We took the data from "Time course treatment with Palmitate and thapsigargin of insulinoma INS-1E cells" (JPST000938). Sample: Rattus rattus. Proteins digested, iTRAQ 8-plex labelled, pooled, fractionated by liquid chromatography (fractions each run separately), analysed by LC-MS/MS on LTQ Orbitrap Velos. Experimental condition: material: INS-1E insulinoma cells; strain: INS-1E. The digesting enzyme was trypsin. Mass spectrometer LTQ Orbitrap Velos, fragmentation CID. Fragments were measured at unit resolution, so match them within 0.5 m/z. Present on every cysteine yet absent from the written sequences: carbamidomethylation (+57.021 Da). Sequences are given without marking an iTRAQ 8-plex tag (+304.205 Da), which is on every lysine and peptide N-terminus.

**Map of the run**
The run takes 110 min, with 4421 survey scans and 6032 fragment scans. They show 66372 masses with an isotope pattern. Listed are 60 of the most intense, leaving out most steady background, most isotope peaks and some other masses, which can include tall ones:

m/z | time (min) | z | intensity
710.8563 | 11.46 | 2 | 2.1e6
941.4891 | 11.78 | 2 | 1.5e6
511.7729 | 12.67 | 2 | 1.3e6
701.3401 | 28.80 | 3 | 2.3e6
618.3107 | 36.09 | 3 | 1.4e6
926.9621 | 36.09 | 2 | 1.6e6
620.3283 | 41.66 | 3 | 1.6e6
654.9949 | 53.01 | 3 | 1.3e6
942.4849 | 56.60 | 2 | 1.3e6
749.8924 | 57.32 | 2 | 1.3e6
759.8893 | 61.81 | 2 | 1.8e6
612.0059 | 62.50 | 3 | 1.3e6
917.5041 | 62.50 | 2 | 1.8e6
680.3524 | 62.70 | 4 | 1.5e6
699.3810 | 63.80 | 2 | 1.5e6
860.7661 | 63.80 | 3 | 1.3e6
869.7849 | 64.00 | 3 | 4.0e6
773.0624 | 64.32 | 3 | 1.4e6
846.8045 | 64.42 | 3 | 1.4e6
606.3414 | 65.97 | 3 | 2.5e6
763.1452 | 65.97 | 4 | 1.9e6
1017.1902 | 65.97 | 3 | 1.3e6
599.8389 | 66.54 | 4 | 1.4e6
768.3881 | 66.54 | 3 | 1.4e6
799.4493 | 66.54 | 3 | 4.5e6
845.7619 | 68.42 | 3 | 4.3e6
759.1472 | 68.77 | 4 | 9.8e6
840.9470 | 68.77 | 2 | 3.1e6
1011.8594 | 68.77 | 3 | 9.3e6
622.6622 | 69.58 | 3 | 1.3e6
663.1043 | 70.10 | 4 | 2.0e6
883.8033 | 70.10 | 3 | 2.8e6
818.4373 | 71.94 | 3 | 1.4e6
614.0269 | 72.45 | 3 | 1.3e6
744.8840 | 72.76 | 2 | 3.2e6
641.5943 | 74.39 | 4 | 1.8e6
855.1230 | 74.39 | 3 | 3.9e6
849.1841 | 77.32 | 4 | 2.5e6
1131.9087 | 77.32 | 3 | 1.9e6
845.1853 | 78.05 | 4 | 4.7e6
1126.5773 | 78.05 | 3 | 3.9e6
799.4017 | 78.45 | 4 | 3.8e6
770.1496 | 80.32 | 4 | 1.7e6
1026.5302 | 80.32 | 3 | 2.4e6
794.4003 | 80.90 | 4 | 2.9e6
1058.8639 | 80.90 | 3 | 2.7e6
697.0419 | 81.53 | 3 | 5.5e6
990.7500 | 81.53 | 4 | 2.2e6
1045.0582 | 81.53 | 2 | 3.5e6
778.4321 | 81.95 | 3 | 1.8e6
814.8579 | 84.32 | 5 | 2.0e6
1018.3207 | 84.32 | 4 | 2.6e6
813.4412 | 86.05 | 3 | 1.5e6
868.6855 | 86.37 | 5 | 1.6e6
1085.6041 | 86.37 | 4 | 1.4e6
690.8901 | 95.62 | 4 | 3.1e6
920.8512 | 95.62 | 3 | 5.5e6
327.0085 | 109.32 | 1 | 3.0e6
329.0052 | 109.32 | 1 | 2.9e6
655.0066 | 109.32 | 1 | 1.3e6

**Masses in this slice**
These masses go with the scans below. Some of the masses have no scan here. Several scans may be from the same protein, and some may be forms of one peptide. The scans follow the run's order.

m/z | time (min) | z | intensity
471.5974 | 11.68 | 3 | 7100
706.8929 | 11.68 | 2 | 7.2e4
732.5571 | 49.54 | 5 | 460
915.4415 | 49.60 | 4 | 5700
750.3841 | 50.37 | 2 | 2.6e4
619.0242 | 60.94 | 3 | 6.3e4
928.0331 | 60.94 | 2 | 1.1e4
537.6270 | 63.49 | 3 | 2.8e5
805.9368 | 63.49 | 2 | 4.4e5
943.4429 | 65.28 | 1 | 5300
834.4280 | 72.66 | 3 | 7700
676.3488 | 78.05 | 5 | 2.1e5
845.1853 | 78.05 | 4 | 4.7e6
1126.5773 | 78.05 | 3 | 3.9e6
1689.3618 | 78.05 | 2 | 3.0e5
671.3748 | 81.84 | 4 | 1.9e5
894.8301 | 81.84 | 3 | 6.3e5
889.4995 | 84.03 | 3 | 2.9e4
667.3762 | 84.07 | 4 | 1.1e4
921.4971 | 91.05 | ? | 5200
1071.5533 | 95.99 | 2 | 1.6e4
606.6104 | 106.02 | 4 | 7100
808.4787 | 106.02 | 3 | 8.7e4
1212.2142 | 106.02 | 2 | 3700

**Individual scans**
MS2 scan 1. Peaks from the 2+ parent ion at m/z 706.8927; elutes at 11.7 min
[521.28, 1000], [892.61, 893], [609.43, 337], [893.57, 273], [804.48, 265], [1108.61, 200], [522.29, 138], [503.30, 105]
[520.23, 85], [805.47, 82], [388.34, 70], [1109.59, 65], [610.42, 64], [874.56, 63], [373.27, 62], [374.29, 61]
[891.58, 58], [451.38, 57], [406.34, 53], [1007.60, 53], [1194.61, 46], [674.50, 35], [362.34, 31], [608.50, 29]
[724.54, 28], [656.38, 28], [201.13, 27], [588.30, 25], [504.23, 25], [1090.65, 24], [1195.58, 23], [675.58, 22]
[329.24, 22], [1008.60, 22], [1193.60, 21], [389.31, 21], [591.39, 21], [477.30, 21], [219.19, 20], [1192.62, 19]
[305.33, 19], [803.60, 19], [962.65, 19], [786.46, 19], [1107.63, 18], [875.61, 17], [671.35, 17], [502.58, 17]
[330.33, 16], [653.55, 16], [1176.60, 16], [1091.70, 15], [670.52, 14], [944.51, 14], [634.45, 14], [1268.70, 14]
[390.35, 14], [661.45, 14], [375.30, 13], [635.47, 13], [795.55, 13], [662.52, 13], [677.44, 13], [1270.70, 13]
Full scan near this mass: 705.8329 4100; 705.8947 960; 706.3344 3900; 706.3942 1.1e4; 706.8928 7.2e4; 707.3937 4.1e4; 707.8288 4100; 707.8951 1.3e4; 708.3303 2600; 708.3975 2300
Best hit: TDPADGTK [confident, 99%]
From: Sosondowah ankyrin repeat domain family member C (Sowahc, A0A8I5ZZT6, Rattus norvegicus)
Ion assignments: b2 at 521.28, y6 at 892.61, y3 at 609.43, y6 M+1 at 893.57, b5 at 804.48, b2 M+1 at 522.29, b2-18 at 503.30, b5 M+1 at 805.47, y3 M+1 at 610.42, y6-18 at 874.56, y1 at 451.38, b1 at 406.34, y7 at 1007.60, y4 at 724.54, b2-18 M+1 at 504.23, y7 M+1 at 1008.60, y3-18 at 591.39, b5-18 at 786.46

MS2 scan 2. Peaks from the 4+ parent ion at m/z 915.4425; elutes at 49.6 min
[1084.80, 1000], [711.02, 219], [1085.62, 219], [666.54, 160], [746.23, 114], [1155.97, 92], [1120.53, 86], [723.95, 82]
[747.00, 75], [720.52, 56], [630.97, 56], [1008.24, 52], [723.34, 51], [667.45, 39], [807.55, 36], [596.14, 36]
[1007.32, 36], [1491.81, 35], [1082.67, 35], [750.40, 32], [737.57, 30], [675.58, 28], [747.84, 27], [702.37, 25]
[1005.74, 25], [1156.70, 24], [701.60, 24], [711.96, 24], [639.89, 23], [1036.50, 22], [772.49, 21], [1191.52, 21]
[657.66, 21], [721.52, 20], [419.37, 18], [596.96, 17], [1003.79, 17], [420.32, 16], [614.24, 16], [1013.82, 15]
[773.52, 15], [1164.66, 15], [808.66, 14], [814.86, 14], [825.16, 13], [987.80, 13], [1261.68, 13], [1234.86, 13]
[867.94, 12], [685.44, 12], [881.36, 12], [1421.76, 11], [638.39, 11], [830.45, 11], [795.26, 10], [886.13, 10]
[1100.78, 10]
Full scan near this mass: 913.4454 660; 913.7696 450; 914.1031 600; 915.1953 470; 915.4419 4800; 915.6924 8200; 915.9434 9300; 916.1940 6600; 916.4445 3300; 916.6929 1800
Best hit: NTAESPTGESAAAPGPSGSACLDAGRNDDFK [probable, 90%]
From: NHS-like 2 (Nhsl2, A0ABK0LAX7, Rattus norvegicus)
Ion assignments: y18^2 at 1084.80, b12^2 at 711.02, y20^2 at 1155.97, y19^2 at 1120.53, b4 at 720.52, b5 at 807.55, b13 at 1491.81, b7 at 1005.74, b4 M+1 at 721.52, b1 at 419.37, b5 M+1 at 808.66

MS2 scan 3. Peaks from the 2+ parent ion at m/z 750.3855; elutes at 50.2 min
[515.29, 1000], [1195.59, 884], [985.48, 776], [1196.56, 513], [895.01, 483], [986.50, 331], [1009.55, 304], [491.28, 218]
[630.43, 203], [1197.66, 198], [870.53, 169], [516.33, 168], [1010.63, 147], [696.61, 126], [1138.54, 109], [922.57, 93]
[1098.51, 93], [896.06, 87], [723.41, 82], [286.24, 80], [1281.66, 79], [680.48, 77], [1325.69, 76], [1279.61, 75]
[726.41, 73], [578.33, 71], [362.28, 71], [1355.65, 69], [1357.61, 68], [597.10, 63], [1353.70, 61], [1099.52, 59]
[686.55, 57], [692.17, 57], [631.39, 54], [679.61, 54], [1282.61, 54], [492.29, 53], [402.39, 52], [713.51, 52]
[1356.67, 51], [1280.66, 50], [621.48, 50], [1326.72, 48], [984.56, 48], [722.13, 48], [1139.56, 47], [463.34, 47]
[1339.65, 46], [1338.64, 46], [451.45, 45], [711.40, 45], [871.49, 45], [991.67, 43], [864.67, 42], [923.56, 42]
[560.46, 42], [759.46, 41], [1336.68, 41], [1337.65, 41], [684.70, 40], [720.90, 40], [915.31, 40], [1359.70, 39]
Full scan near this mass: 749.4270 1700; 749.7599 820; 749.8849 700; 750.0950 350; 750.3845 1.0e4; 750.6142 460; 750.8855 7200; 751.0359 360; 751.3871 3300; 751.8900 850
Best hit: GESYEDLVQR [confident, 99%]
From: 6-phosphofructo-2-kinase/fructose-2,6-bisphosphatase 1 (Pfkfb1, P07953, Rattus norvegicus) (or a close relative)
Ion assignments: y4 at 515.29, b6 at 985.48, b6 M+1 at 986.50, y8 at 1009.55, b2 at 491.28, y5 at 630.43, b8 at 1197.66, b5 at 870.53, y4 M+1 at 516.33, y8 M+1 at 1010.63, y9 at 1138.54, y7 at 922.57, b7 at 1098.51, b4-18 at 723.41, y2-17 at 286.24, b9 at 1325.69, b3 at 578.33, b1 at 362.28, b7 M+1 at 1099.52, y5 M+1 at 631.39, b2 M+1 at 492.29, y3 at 402.39, a4 at 713.51, b9 M+1 at 1326.72, y9 M+1 at 1139.56, a2 at 463.34, b5 M+1 at 871.49, y7 M+1 at 923.56, b3-18 at 560.46, y6 at 759.46

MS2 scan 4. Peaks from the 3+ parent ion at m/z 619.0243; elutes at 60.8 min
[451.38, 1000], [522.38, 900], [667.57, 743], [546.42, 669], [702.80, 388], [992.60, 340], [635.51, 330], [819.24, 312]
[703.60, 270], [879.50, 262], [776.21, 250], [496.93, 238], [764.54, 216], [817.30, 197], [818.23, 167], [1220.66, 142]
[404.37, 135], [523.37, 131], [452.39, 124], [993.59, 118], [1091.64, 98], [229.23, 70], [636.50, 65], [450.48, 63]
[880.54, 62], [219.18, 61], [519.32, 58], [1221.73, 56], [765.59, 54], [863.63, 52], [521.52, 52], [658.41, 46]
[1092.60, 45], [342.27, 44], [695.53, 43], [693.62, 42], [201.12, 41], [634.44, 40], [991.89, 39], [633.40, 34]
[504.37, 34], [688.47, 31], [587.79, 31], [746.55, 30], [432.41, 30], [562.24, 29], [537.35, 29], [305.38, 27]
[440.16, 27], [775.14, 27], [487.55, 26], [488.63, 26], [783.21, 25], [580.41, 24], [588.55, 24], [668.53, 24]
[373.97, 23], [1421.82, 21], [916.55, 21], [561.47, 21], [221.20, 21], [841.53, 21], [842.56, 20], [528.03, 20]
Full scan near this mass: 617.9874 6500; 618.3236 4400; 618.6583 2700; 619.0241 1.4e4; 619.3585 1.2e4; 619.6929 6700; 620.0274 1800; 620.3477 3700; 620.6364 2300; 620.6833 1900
Best hit: VDSSGEIVELAK [confident, 99%]
From: MYG1 exonuclease (Myg1, Q641W2, Rattus norvegicus)
Ion assignments: y1 at 451.38, y2 at 522.38, b10^2 at 667.57, b8^2 at 546.42, b11^2 at 702.80, b7 at 992.60, y3 at 635.51, b6 at 879.50, b7^2 at 496.93, y4 at 764.54, b9 at 1220.66, b1 at 404.37, y2 M+1 at 523.37, y1 M+1 at 452.39, b7 M+1 at 993.59, b8 at 1091.64, y3 M+1 at 636.50, b6 M+1 at 880.54, b2 at 519.32, b9 M+1 at 1221.73, y4 M+1 at 765.59, y5 at 863.63, b10-18^2 at 658.41, b8 M+1 at 1092.60, y2-18 at 504.37, y4-18 at 746.55, y5^2 at 432.41, b8-18^2 at 537.35

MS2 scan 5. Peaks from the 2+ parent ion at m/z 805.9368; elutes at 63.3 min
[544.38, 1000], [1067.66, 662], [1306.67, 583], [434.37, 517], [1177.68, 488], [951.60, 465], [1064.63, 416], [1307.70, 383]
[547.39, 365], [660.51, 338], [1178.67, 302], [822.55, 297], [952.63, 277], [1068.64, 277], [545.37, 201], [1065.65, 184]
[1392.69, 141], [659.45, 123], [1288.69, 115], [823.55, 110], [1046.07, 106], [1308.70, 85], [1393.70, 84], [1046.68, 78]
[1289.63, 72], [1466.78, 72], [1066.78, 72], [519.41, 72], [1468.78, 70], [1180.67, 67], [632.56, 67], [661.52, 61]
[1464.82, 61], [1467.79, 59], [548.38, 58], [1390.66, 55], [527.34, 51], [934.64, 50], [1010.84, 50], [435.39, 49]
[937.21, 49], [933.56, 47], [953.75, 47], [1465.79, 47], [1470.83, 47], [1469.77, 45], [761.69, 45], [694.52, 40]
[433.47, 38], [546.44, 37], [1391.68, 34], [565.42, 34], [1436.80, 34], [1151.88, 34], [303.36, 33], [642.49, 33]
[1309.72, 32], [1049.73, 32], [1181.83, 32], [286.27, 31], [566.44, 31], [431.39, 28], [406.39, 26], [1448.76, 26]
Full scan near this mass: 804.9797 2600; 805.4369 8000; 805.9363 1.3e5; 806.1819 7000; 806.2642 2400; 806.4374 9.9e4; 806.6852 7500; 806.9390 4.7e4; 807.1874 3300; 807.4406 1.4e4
Best hit: ELLEYDLQQR [confident, 99%]
From: E3 ubiquitin-protein ligase UBR4 (Ubr4, Q2TL32, Rattus norvegicus)
Ion assignments: y4 at 544.38, b6 at 1067.66, b1 at 434.37, y9 at 1177.68, y7 at 951.60, y8 at 1064.63, b2 at 547.39, b3 at 660.51, y9 M+1 at 1178.67, y6 at 822.55, b5 at 952.63, b6 M+1 at 1068.64, y4 M+1 at 545.37, y8 M+1 at 1065.65, y5 at 659.45, y6 M+1 at 823.55, y8-18 at 1046.68, a2 at 519.41, b7 at 1180.67, a3 at 632.56, b3 M+1 at 661.52, b2 M+1 at 548.38, y4-17 at 527.34, b5-18 at 934.64, b1 M+1 at 435.39, y7-18 at 933.56, b5 M+1 at 953.75, a4 at 761.69, b9 at 1436.80, y2 at 303.36, b6-18 at 1049.73, b7 M+1 at 1181.83, y2-17 at 286.27, y3 at 431.39, a1 at 406.39

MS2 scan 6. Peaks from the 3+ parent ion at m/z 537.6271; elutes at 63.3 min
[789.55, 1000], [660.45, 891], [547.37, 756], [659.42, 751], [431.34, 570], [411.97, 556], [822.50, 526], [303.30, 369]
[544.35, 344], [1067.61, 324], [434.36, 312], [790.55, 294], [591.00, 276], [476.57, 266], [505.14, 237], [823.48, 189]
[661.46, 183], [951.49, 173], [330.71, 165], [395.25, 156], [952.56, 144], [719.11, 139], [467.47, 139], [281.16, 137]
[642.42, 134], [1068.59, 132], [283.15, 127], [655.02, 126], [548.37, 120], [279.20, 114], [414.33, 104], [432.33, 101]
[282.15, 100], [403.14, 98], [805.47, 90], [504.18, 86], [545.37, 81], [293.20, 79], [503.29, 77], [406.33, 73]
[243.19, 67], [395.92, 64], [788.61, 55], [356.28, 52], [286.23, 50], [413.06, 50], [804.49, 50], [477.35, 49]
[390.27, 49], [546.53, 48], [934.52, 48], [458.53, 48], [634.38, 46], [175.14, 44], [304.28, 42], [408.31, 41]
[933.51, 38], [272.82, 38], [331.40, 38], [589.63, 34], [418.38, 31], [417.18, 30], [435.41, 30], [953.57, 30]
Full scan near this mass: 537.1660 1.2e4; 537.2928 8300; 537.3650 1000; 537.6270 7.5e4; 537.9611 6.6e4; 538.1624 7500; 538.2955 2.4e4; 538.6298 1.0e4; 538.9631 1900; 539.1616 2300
The same neutral mass as scan 5, in a different charge state and at about the same time. Recurring here: that scan's b3, b6, y2, y3, y4, y5, y6 and y7.
Best hit: ELLEYDLQQR [confident, 99%]
From: E3 ubiquitin-protein ligase UBR4 (Ubr4, Q2TL32, Rattus norvegicus)
Ion assignments: b4 at 789.55, b3 at 660.45, b2 at 547.37, y5 at 659.42, y3 at 431.34, y6^2 at 411.97, y6 at 822.50, y2 at 303.30, y4 at 544.35, b6 at 1067.61, b1 at 434.36, b4 M+1 at 790.55, b7^2 at 591.00, y7^2 at 476.57, y6 M+1 at 823.48, b3 M+1 at 661.46, y7 at 951.49, b4^2 at 395.25, b9^2 at 719.11, y7-18^2 at 467.47, b3-18 or y5-17 at 642.42, b6 M+1 at 1068.59, b8^2 at 655.02, b2 M+1 at 548.37, y3-17 at 414.33, y3 M+1 at 432.33, y6-17 at 805.47, y4 M+1 at 545.37, a1 at 406.33, y2-17 at 286.23, y6-18 at 804.49, y1 at 175.14, y7-18 at 933.51, y4^2 at 272.82, y9^2 at 589.63, b1 M+1 at 435.41

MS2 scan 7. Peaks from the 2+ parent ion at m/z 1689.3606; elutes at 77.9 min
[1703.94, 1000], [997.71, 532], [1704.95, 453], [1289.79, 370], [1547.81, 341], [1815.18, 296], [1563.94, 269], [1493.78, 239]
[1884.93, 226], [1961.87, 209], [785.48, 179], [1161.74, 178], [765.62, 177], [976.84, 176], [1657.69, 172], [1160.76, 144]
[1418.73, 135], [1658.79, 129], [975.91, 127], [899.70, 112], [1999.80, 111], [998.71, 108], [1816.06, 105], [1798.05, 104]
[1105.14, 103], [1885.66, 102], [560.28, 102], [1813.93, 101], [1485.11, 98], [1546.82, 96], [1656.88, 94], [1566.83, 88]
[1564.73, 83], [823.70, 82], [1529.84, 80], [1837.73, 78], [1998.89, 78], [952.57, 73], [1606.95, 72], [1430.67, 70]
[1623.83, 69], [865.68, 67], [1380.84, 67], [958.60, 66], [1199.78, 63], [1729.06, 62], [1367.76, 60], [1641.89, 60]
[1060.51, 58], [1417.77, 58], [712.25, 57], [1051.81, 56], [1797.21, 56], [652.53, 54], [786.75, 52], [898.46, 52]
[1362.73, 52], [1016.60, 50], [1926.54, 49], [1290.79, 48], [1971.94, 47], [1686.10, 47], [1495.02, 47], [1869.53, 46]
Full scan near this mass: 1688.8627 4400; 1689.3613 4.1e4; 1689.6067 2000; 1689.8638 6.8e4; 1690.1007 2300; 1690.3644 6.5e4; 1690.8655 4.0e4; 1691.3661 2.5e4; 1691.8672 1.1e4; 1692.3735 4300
Best hit: YVW(diox)LVYEQEQPLNCDEPILSNK [probable, 85%]; or anything else [unlikely, 15%]
From: Phosphatidylethanolamine-binding protein 1 (Pebp1, P31044, Rattus norvegicus)
Ion assignments: y12 at 1703.94, b5 at 997.71, y12 M+1 at 1704.95, b7 at 1289.79, y13-17 at 1815.18, y10 at 1493.78, b12 at 1884.93, b3 at 785.48, y4 at 765.62, b6 at 1160.76, y6 at 975.91, b13 M+1 at 1999.80, b5 M+1 at 998.71, y13-17 M+1 at 1816.06, y13-18 at 1813.93, b9 at 1546.82, b10-18 at 1656.88, b9-17 at 1529.84, b13 at 1998.89, y11 at 1606.95, y6-17 at 958.60, b8 at 1417.77, y3 at 652.53, b4 at 898.46, y9-17 at 1362.73, b7 M+1 at 1290.79, y12-18 at 1686.10

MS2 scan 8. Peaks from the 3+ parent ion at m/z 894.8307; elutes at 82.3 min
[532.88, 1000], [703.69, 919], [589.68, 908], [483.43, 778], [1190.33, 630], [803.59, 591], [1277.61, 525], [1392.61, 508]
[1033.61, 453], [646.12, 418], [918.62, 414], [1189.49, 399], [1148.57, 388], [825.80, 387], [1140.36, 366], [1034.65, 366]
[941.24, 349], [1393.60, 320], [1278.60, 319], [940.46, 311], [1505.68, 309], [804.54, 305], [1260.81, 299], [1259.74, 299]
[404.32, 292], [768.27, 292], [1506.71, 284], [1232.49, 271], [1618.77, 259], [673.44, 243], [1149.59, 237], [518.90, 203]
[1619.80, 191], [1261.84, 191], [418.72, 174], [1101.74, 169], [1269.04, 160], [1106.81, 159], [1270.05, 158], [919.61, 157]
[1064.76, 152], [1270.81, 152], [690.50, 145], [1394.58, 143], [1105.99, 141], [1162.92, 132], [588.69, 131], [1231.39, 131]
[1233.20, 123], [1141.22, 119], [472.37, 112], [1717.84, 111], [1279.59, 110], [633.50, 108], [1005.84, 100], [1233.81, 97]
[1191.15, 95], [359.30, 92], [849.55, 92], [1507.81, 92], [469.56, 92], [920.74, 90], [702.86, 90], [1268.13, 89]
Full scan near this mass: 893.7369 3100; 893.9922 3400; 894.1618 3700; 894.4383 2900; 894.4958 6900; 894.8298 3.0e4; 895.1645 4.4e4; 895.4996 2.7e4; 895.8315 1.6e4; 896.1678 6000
Best hit: VKEVLLDEDDDLW(diox)IALR [probable, 90%]
From: Syntaxin-binding protein 1 (Stxbp1, P61765, Rattus norvegicus)
Ion assignments: b4^2 at 532.88, b7^2 at 703.69, b5^2 at 589.68, b3^2 at 483.43, y6 at 803.59, y10 at 1277.61, y11 at 1392.61, y8 at 1033.61, b6^2 at 646.12, y7 at 918.62, y9 at 1148.57, b9^2 at 825.80, y16^2 at 1140.36, y8 M+1 at 1034.65, y11 M+1 at 1393.60, y10 M+1 at 1278.60, b11^2 at 940.46, y12 at 1505.68, y6 M+1 at 804.54, b1 at 404.32, b8^2 at 768.27, y12 M+1 at 1506.71, y13 at 1618.77, y5-17 at 673.44, y9 M+1 at 1149.59, y13 M+1 at 1619.80, b2^2 at 418.72, y7 M+1 at 919.61, b4 at 1064.76, y5 at 690.50, b13^2 at 1105.99, b14^2 at 1162.92, y4 at 472.37, y14 at 1717.84, y3 at 359.30

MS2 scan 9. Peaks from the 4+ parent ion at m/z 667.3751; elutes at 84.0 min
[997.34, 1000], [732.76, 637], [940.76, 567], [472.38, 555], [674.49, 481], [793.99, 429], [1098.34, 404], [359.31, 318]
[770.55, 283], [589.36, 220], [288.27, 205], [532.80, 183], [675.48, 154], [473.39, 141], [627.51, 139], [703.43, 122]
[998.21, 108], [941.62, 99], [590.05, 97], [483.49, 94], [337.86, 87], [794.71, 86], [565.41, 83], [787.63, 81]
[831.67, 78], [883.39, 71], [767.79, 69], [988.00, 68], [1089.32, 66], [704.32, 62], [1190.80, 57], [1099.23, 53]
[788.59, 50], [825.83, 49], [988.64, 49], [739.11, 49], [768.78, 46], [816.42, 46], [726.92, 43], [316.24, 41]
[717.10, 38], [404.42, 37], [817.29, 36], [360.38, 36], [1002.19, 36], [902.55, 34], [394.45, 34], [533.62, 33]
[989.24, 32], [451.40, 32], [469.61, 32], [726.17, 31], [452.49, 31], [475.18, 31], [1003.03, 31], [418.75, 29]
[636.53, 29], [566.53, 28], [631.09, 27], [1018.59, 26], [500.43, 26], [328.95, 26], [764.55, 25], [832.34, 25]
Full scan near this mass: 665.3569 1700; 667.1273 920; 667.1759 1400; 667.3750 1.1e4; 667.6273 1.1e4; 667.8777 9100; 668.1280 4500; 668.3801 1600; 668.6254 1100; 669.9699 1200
Compared with scan 8, this peptide measures about 16.00 Da lighter. Recurring here: that scan's b1, b3^2, b4^2, b5^2, b7^2, b11^2, y3 and y4. Moved by the same mass, divided by the ion's charge: scan 8's b13^2 to 1098.34, y5 to 674.49, y6 to 787.63, y7 to 902.55.
Best hit: VKEVLLDEDDDLW(ox)IALR [probable, 90%]
From: Syntaxin-binding protein 1 (Stxbp1, P61765, Rattus norvegicus)
Ion assignments: b12^2 at 997.34, b11^2 at 940.76, y4 at 472.38, y5 at 674.49, b13^2 at 1098.34, y3 at 359.31, y6-17 at 770.55, b5^2 at 589.36, y2 at 288.27, b4^2 at 532.80, y5 M+1 at 675.48, y4 M+1 at 473.39, b7^2 at 703.43, b3^2 at 483.49, y5^2 at 337.86, y6 at 787.63, y6 M+1 at 788.59, b1 at 404.42, y3 M+1 at 360.38, y7 at 902.55, y6^2 at 394.45

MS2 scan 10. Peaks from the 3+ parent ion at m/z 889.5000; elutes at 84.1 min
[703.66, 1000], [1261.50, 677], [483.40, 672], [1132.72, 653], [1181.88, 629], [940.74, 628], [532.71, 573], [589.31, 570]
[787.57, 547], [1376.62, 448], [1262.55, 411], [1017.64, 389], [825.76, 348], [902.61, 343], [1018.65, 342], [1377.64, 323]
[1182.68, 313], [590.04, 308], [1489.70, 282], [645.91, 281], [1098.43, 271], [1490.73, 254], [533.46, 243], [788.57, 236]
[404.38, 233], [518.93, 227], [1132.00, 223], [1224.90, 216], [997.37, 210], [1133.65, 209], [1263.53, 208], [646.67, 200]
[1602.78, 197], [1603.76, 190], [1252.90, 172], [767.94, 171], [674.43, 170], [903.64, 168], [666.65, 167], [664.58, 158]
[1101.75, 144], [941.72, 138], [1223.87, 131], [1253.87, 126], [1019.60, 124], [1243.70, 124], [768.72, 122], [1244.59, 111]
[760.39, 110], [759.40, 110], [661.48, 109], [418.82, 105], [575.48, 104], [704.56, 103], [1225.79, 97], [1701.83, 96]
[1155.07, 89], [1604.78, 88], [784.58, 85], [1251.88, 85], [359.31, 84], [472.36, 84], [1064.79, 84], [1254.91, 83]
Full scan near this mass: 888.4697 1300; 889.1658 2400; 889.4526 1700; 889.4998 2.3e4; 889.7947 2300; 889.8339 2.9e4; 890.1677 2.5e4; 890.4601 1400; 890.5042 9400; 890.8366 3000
The same neutral mass as scan 9, in a different charge state and at about the same time. Recurring here: that scan's b11^2, b12^2, b13^2, y3, y4, y5, y6 and y7.
Best hit: VKEVLLDEDDDLW(ox)IALR [probable, 90%]
From: Syntaxin-binding protein 1 (Stxbp1, P61765, Rattus norvegicus)
Ion assignments: b7^2 at 703.66, b3^2 at 483.40, b11^2 at 940.74, y6 at 787.57, y11 at 1376.62, y8 at 1017.64, b9^2 at 825.76, y7 at 902.61, y11 M+1 at 1377.64, y12 at 1489.70, b13^2 at 1098.43, y12 M+1 at 1490.73, y6 M+1 at 788.57, b1 at 404.38, y16^2 at 1132.00, b12^2 at 997.37, y13 at 1602.78, y13 M+1 at 1603.76, b8^2 at 767.94, y5 at 674.43, y7 M+1 at 903.64, y10-18 at 1243.70, y10-18 M+1 at 1244.59, b2^2 at 418.82, y14 at 1701.83, b14^2 at 1155.07, y3 at 359.31, y4 at 472.36, b4 at 1064.79

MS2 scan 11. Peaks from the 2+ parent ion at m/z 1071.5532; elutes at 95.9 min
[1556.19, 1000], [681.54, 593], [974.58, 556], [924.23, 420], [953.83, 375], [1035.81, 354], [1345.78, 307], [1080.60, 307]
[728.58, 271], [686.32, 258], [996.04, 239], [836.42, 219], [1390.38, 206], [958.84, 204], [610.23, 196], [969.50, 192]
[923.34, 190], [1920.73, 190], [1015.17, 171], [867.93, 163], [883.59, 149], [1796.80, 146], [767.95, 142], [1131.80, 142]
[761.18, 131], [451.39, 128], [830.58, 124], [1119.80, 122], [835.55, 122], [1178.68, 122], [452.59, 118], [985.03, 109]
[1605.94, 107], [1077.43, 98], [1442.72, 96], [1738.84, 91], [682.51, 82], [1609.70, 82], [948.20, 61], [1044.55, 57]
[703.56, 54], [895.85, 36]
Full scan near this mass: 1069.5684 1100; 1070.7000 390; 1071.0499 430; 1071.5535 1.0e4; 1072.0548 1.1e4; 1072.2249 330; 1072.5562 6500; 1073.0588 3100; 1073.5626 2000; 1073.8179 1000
Best hit: FRNHVMEGDWDK [possible, 50%]; or anything else [possible, 50%]
From: WD repeat-containing protein 26 (Wdr26, A0A8L2Q1C0, Rattus norvegicus), if the peptide is right
Ion assignments: y5 at 924.23, b5 at 958.84, y10^2 at 767.95, y1 at 451.39

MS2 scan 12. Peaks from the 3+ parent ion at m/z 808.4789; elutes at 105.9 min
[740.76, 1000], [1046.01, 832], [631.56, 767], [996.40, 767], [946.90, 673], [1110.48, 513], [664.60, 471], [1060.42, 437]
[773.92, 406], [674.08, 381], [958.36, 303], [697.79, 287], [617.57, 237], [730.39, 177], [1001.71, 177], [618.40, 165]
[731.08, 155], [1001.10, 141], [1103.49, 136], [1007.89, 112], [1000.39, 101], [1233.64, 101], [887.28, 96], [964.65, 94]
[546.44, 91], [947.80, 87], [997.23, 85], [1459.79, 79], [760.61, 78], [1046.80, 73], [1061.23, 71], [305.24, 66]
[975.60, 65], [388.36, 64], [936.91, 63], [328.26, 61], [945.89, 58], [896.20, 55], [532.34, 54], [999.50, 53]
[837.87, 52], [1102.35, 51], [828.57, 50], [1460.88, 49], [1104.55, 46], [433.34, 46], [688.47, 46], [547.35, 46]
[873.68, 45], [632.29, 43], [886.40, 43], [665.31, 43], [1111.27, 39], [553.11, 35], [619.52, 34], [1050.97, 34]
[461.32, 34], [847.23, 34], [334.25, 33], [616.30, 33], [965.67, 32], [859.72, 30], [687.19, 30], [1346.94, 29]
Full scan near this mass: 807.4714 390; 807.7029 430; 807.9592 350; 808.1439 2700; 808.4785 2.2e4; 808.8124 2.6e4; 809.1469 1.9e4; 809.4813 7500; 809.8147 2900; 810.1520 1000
Best hit: ELAPLFEELIKVVEVS [confident, 99%]
From: Ragulator complex protein LAMTOR3 (Lamtor3, Q5U204, Rattus norvegicus)
Ion assignments: b13^2 at 1046.01, b12^2 at 996.40, b11^2 at 946.90, b14^2 at 1110.48, b9^2 at 674.08, b8^2 at 617.57, b10^2 at 730.39, b8 at 1233.64, y6 at 964.65, b10 at 1459.79, b6 at 975.60, y5 at 532.34, b5 at 828.57, b10 M+1 at 1460.88, y4 at 433.34, y3 at 334.25, y6 M+1 at 965.67, b9 at 1346.94

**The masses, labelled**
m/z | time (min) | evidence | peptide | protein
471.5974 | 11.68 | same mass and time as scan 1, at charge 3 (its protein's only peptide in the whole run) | TDPADGTK | Sowahc (rests on one peptide)
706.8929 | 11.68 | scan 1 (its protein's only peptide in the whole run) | TDPADGTK | Sowahc (rests on one peptide)
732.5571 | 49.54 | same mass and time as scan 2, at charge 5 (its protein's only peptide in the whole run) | NTAESPTGESAAAPGPSGSACLDAGRNDDFK | Nhsl2 (rests on one peptide)
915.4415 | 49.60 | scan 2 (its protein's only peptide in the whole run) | NTAESPTGESAAAPGPSGSACLDAGRNDDFK | Nhsl2 (rests on one peptide)
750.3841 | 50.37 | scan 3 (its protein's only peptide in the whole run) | GESYEDLVQR | Pfkfb1 (or a close relative) (rests on one peptide)
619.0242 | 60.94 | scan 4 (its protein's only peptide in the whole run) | VDSSGEIVELAK | Myg1 (rests on one peptide)
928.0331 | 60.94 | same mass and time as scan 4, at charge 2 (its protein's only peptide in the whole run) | VDSSGEIVELAK | Myg1 (rests on one peptide)
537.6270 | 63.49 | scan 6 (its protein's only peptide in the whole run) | ELLEYDLQQR | Ubr4 (rests on one peptide)
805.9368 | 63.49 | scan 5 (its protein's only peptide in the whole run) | ELLEYDLQQR | Ubr4 (rests on one peptide)
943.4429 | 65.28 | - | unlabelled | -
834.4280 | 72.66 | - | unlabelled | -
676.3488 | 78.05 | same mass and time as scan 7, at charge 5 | YVW(diox)LVYEQEQPLNCDEPILSNK | Pebp1
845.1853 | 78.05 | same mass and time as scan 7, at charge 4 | YVW(diox)LVYEQEQPLNCDEPILSNK | Pebp1
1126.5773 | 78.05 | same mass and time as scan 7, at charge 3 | YVW(diox)LVYEQEQPLNCDEPILSNK | Pebp1
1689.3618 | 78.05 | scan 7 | YVW(diox)LVYEQEQPLNCDEPILSNK | Pebp1
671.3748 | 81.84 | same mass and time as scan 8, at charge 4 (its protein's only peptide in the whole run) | VKEVLLDEDDDLW(diox)IALR | Stxbp1 (rests on one peptide)
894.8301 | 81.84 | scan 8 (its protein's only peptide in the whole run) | VKEVLLDEDDDLW(diox)IALR | Stxbp1 (rests on one peptide)
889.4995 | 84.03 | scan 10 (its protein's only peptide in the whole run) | VKEVLLDEDDDLW(ox)IALR | Stxbp1 (rests on one peptide)
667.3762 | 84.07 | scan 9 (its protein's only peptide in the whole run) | VKEVLLDEDDDLW(ox)IALR | Stxbp1 (rests on one peptide)
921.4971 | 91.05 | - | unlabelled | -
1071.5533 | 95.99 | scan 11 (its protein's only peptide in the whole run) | FRNHVMEGDWDK (only a guess) | Wdr26, if the peptide is right (rests on one peptide)
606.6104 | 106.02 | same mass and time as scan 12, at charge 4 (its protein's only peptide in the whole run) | ELAPLFEELIKVVEVS | Lamtor3 (rests on one peptide)
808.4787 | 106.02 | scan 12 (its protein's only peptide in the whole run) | ELAPLFEELIKVVEVS | Lamtor3 (rests on one peptide)
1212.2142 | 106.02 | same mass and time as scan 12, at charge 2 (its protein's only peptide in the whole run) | ELAPLFEELIKVVEVS | Lamtor3 (rests on one peptide)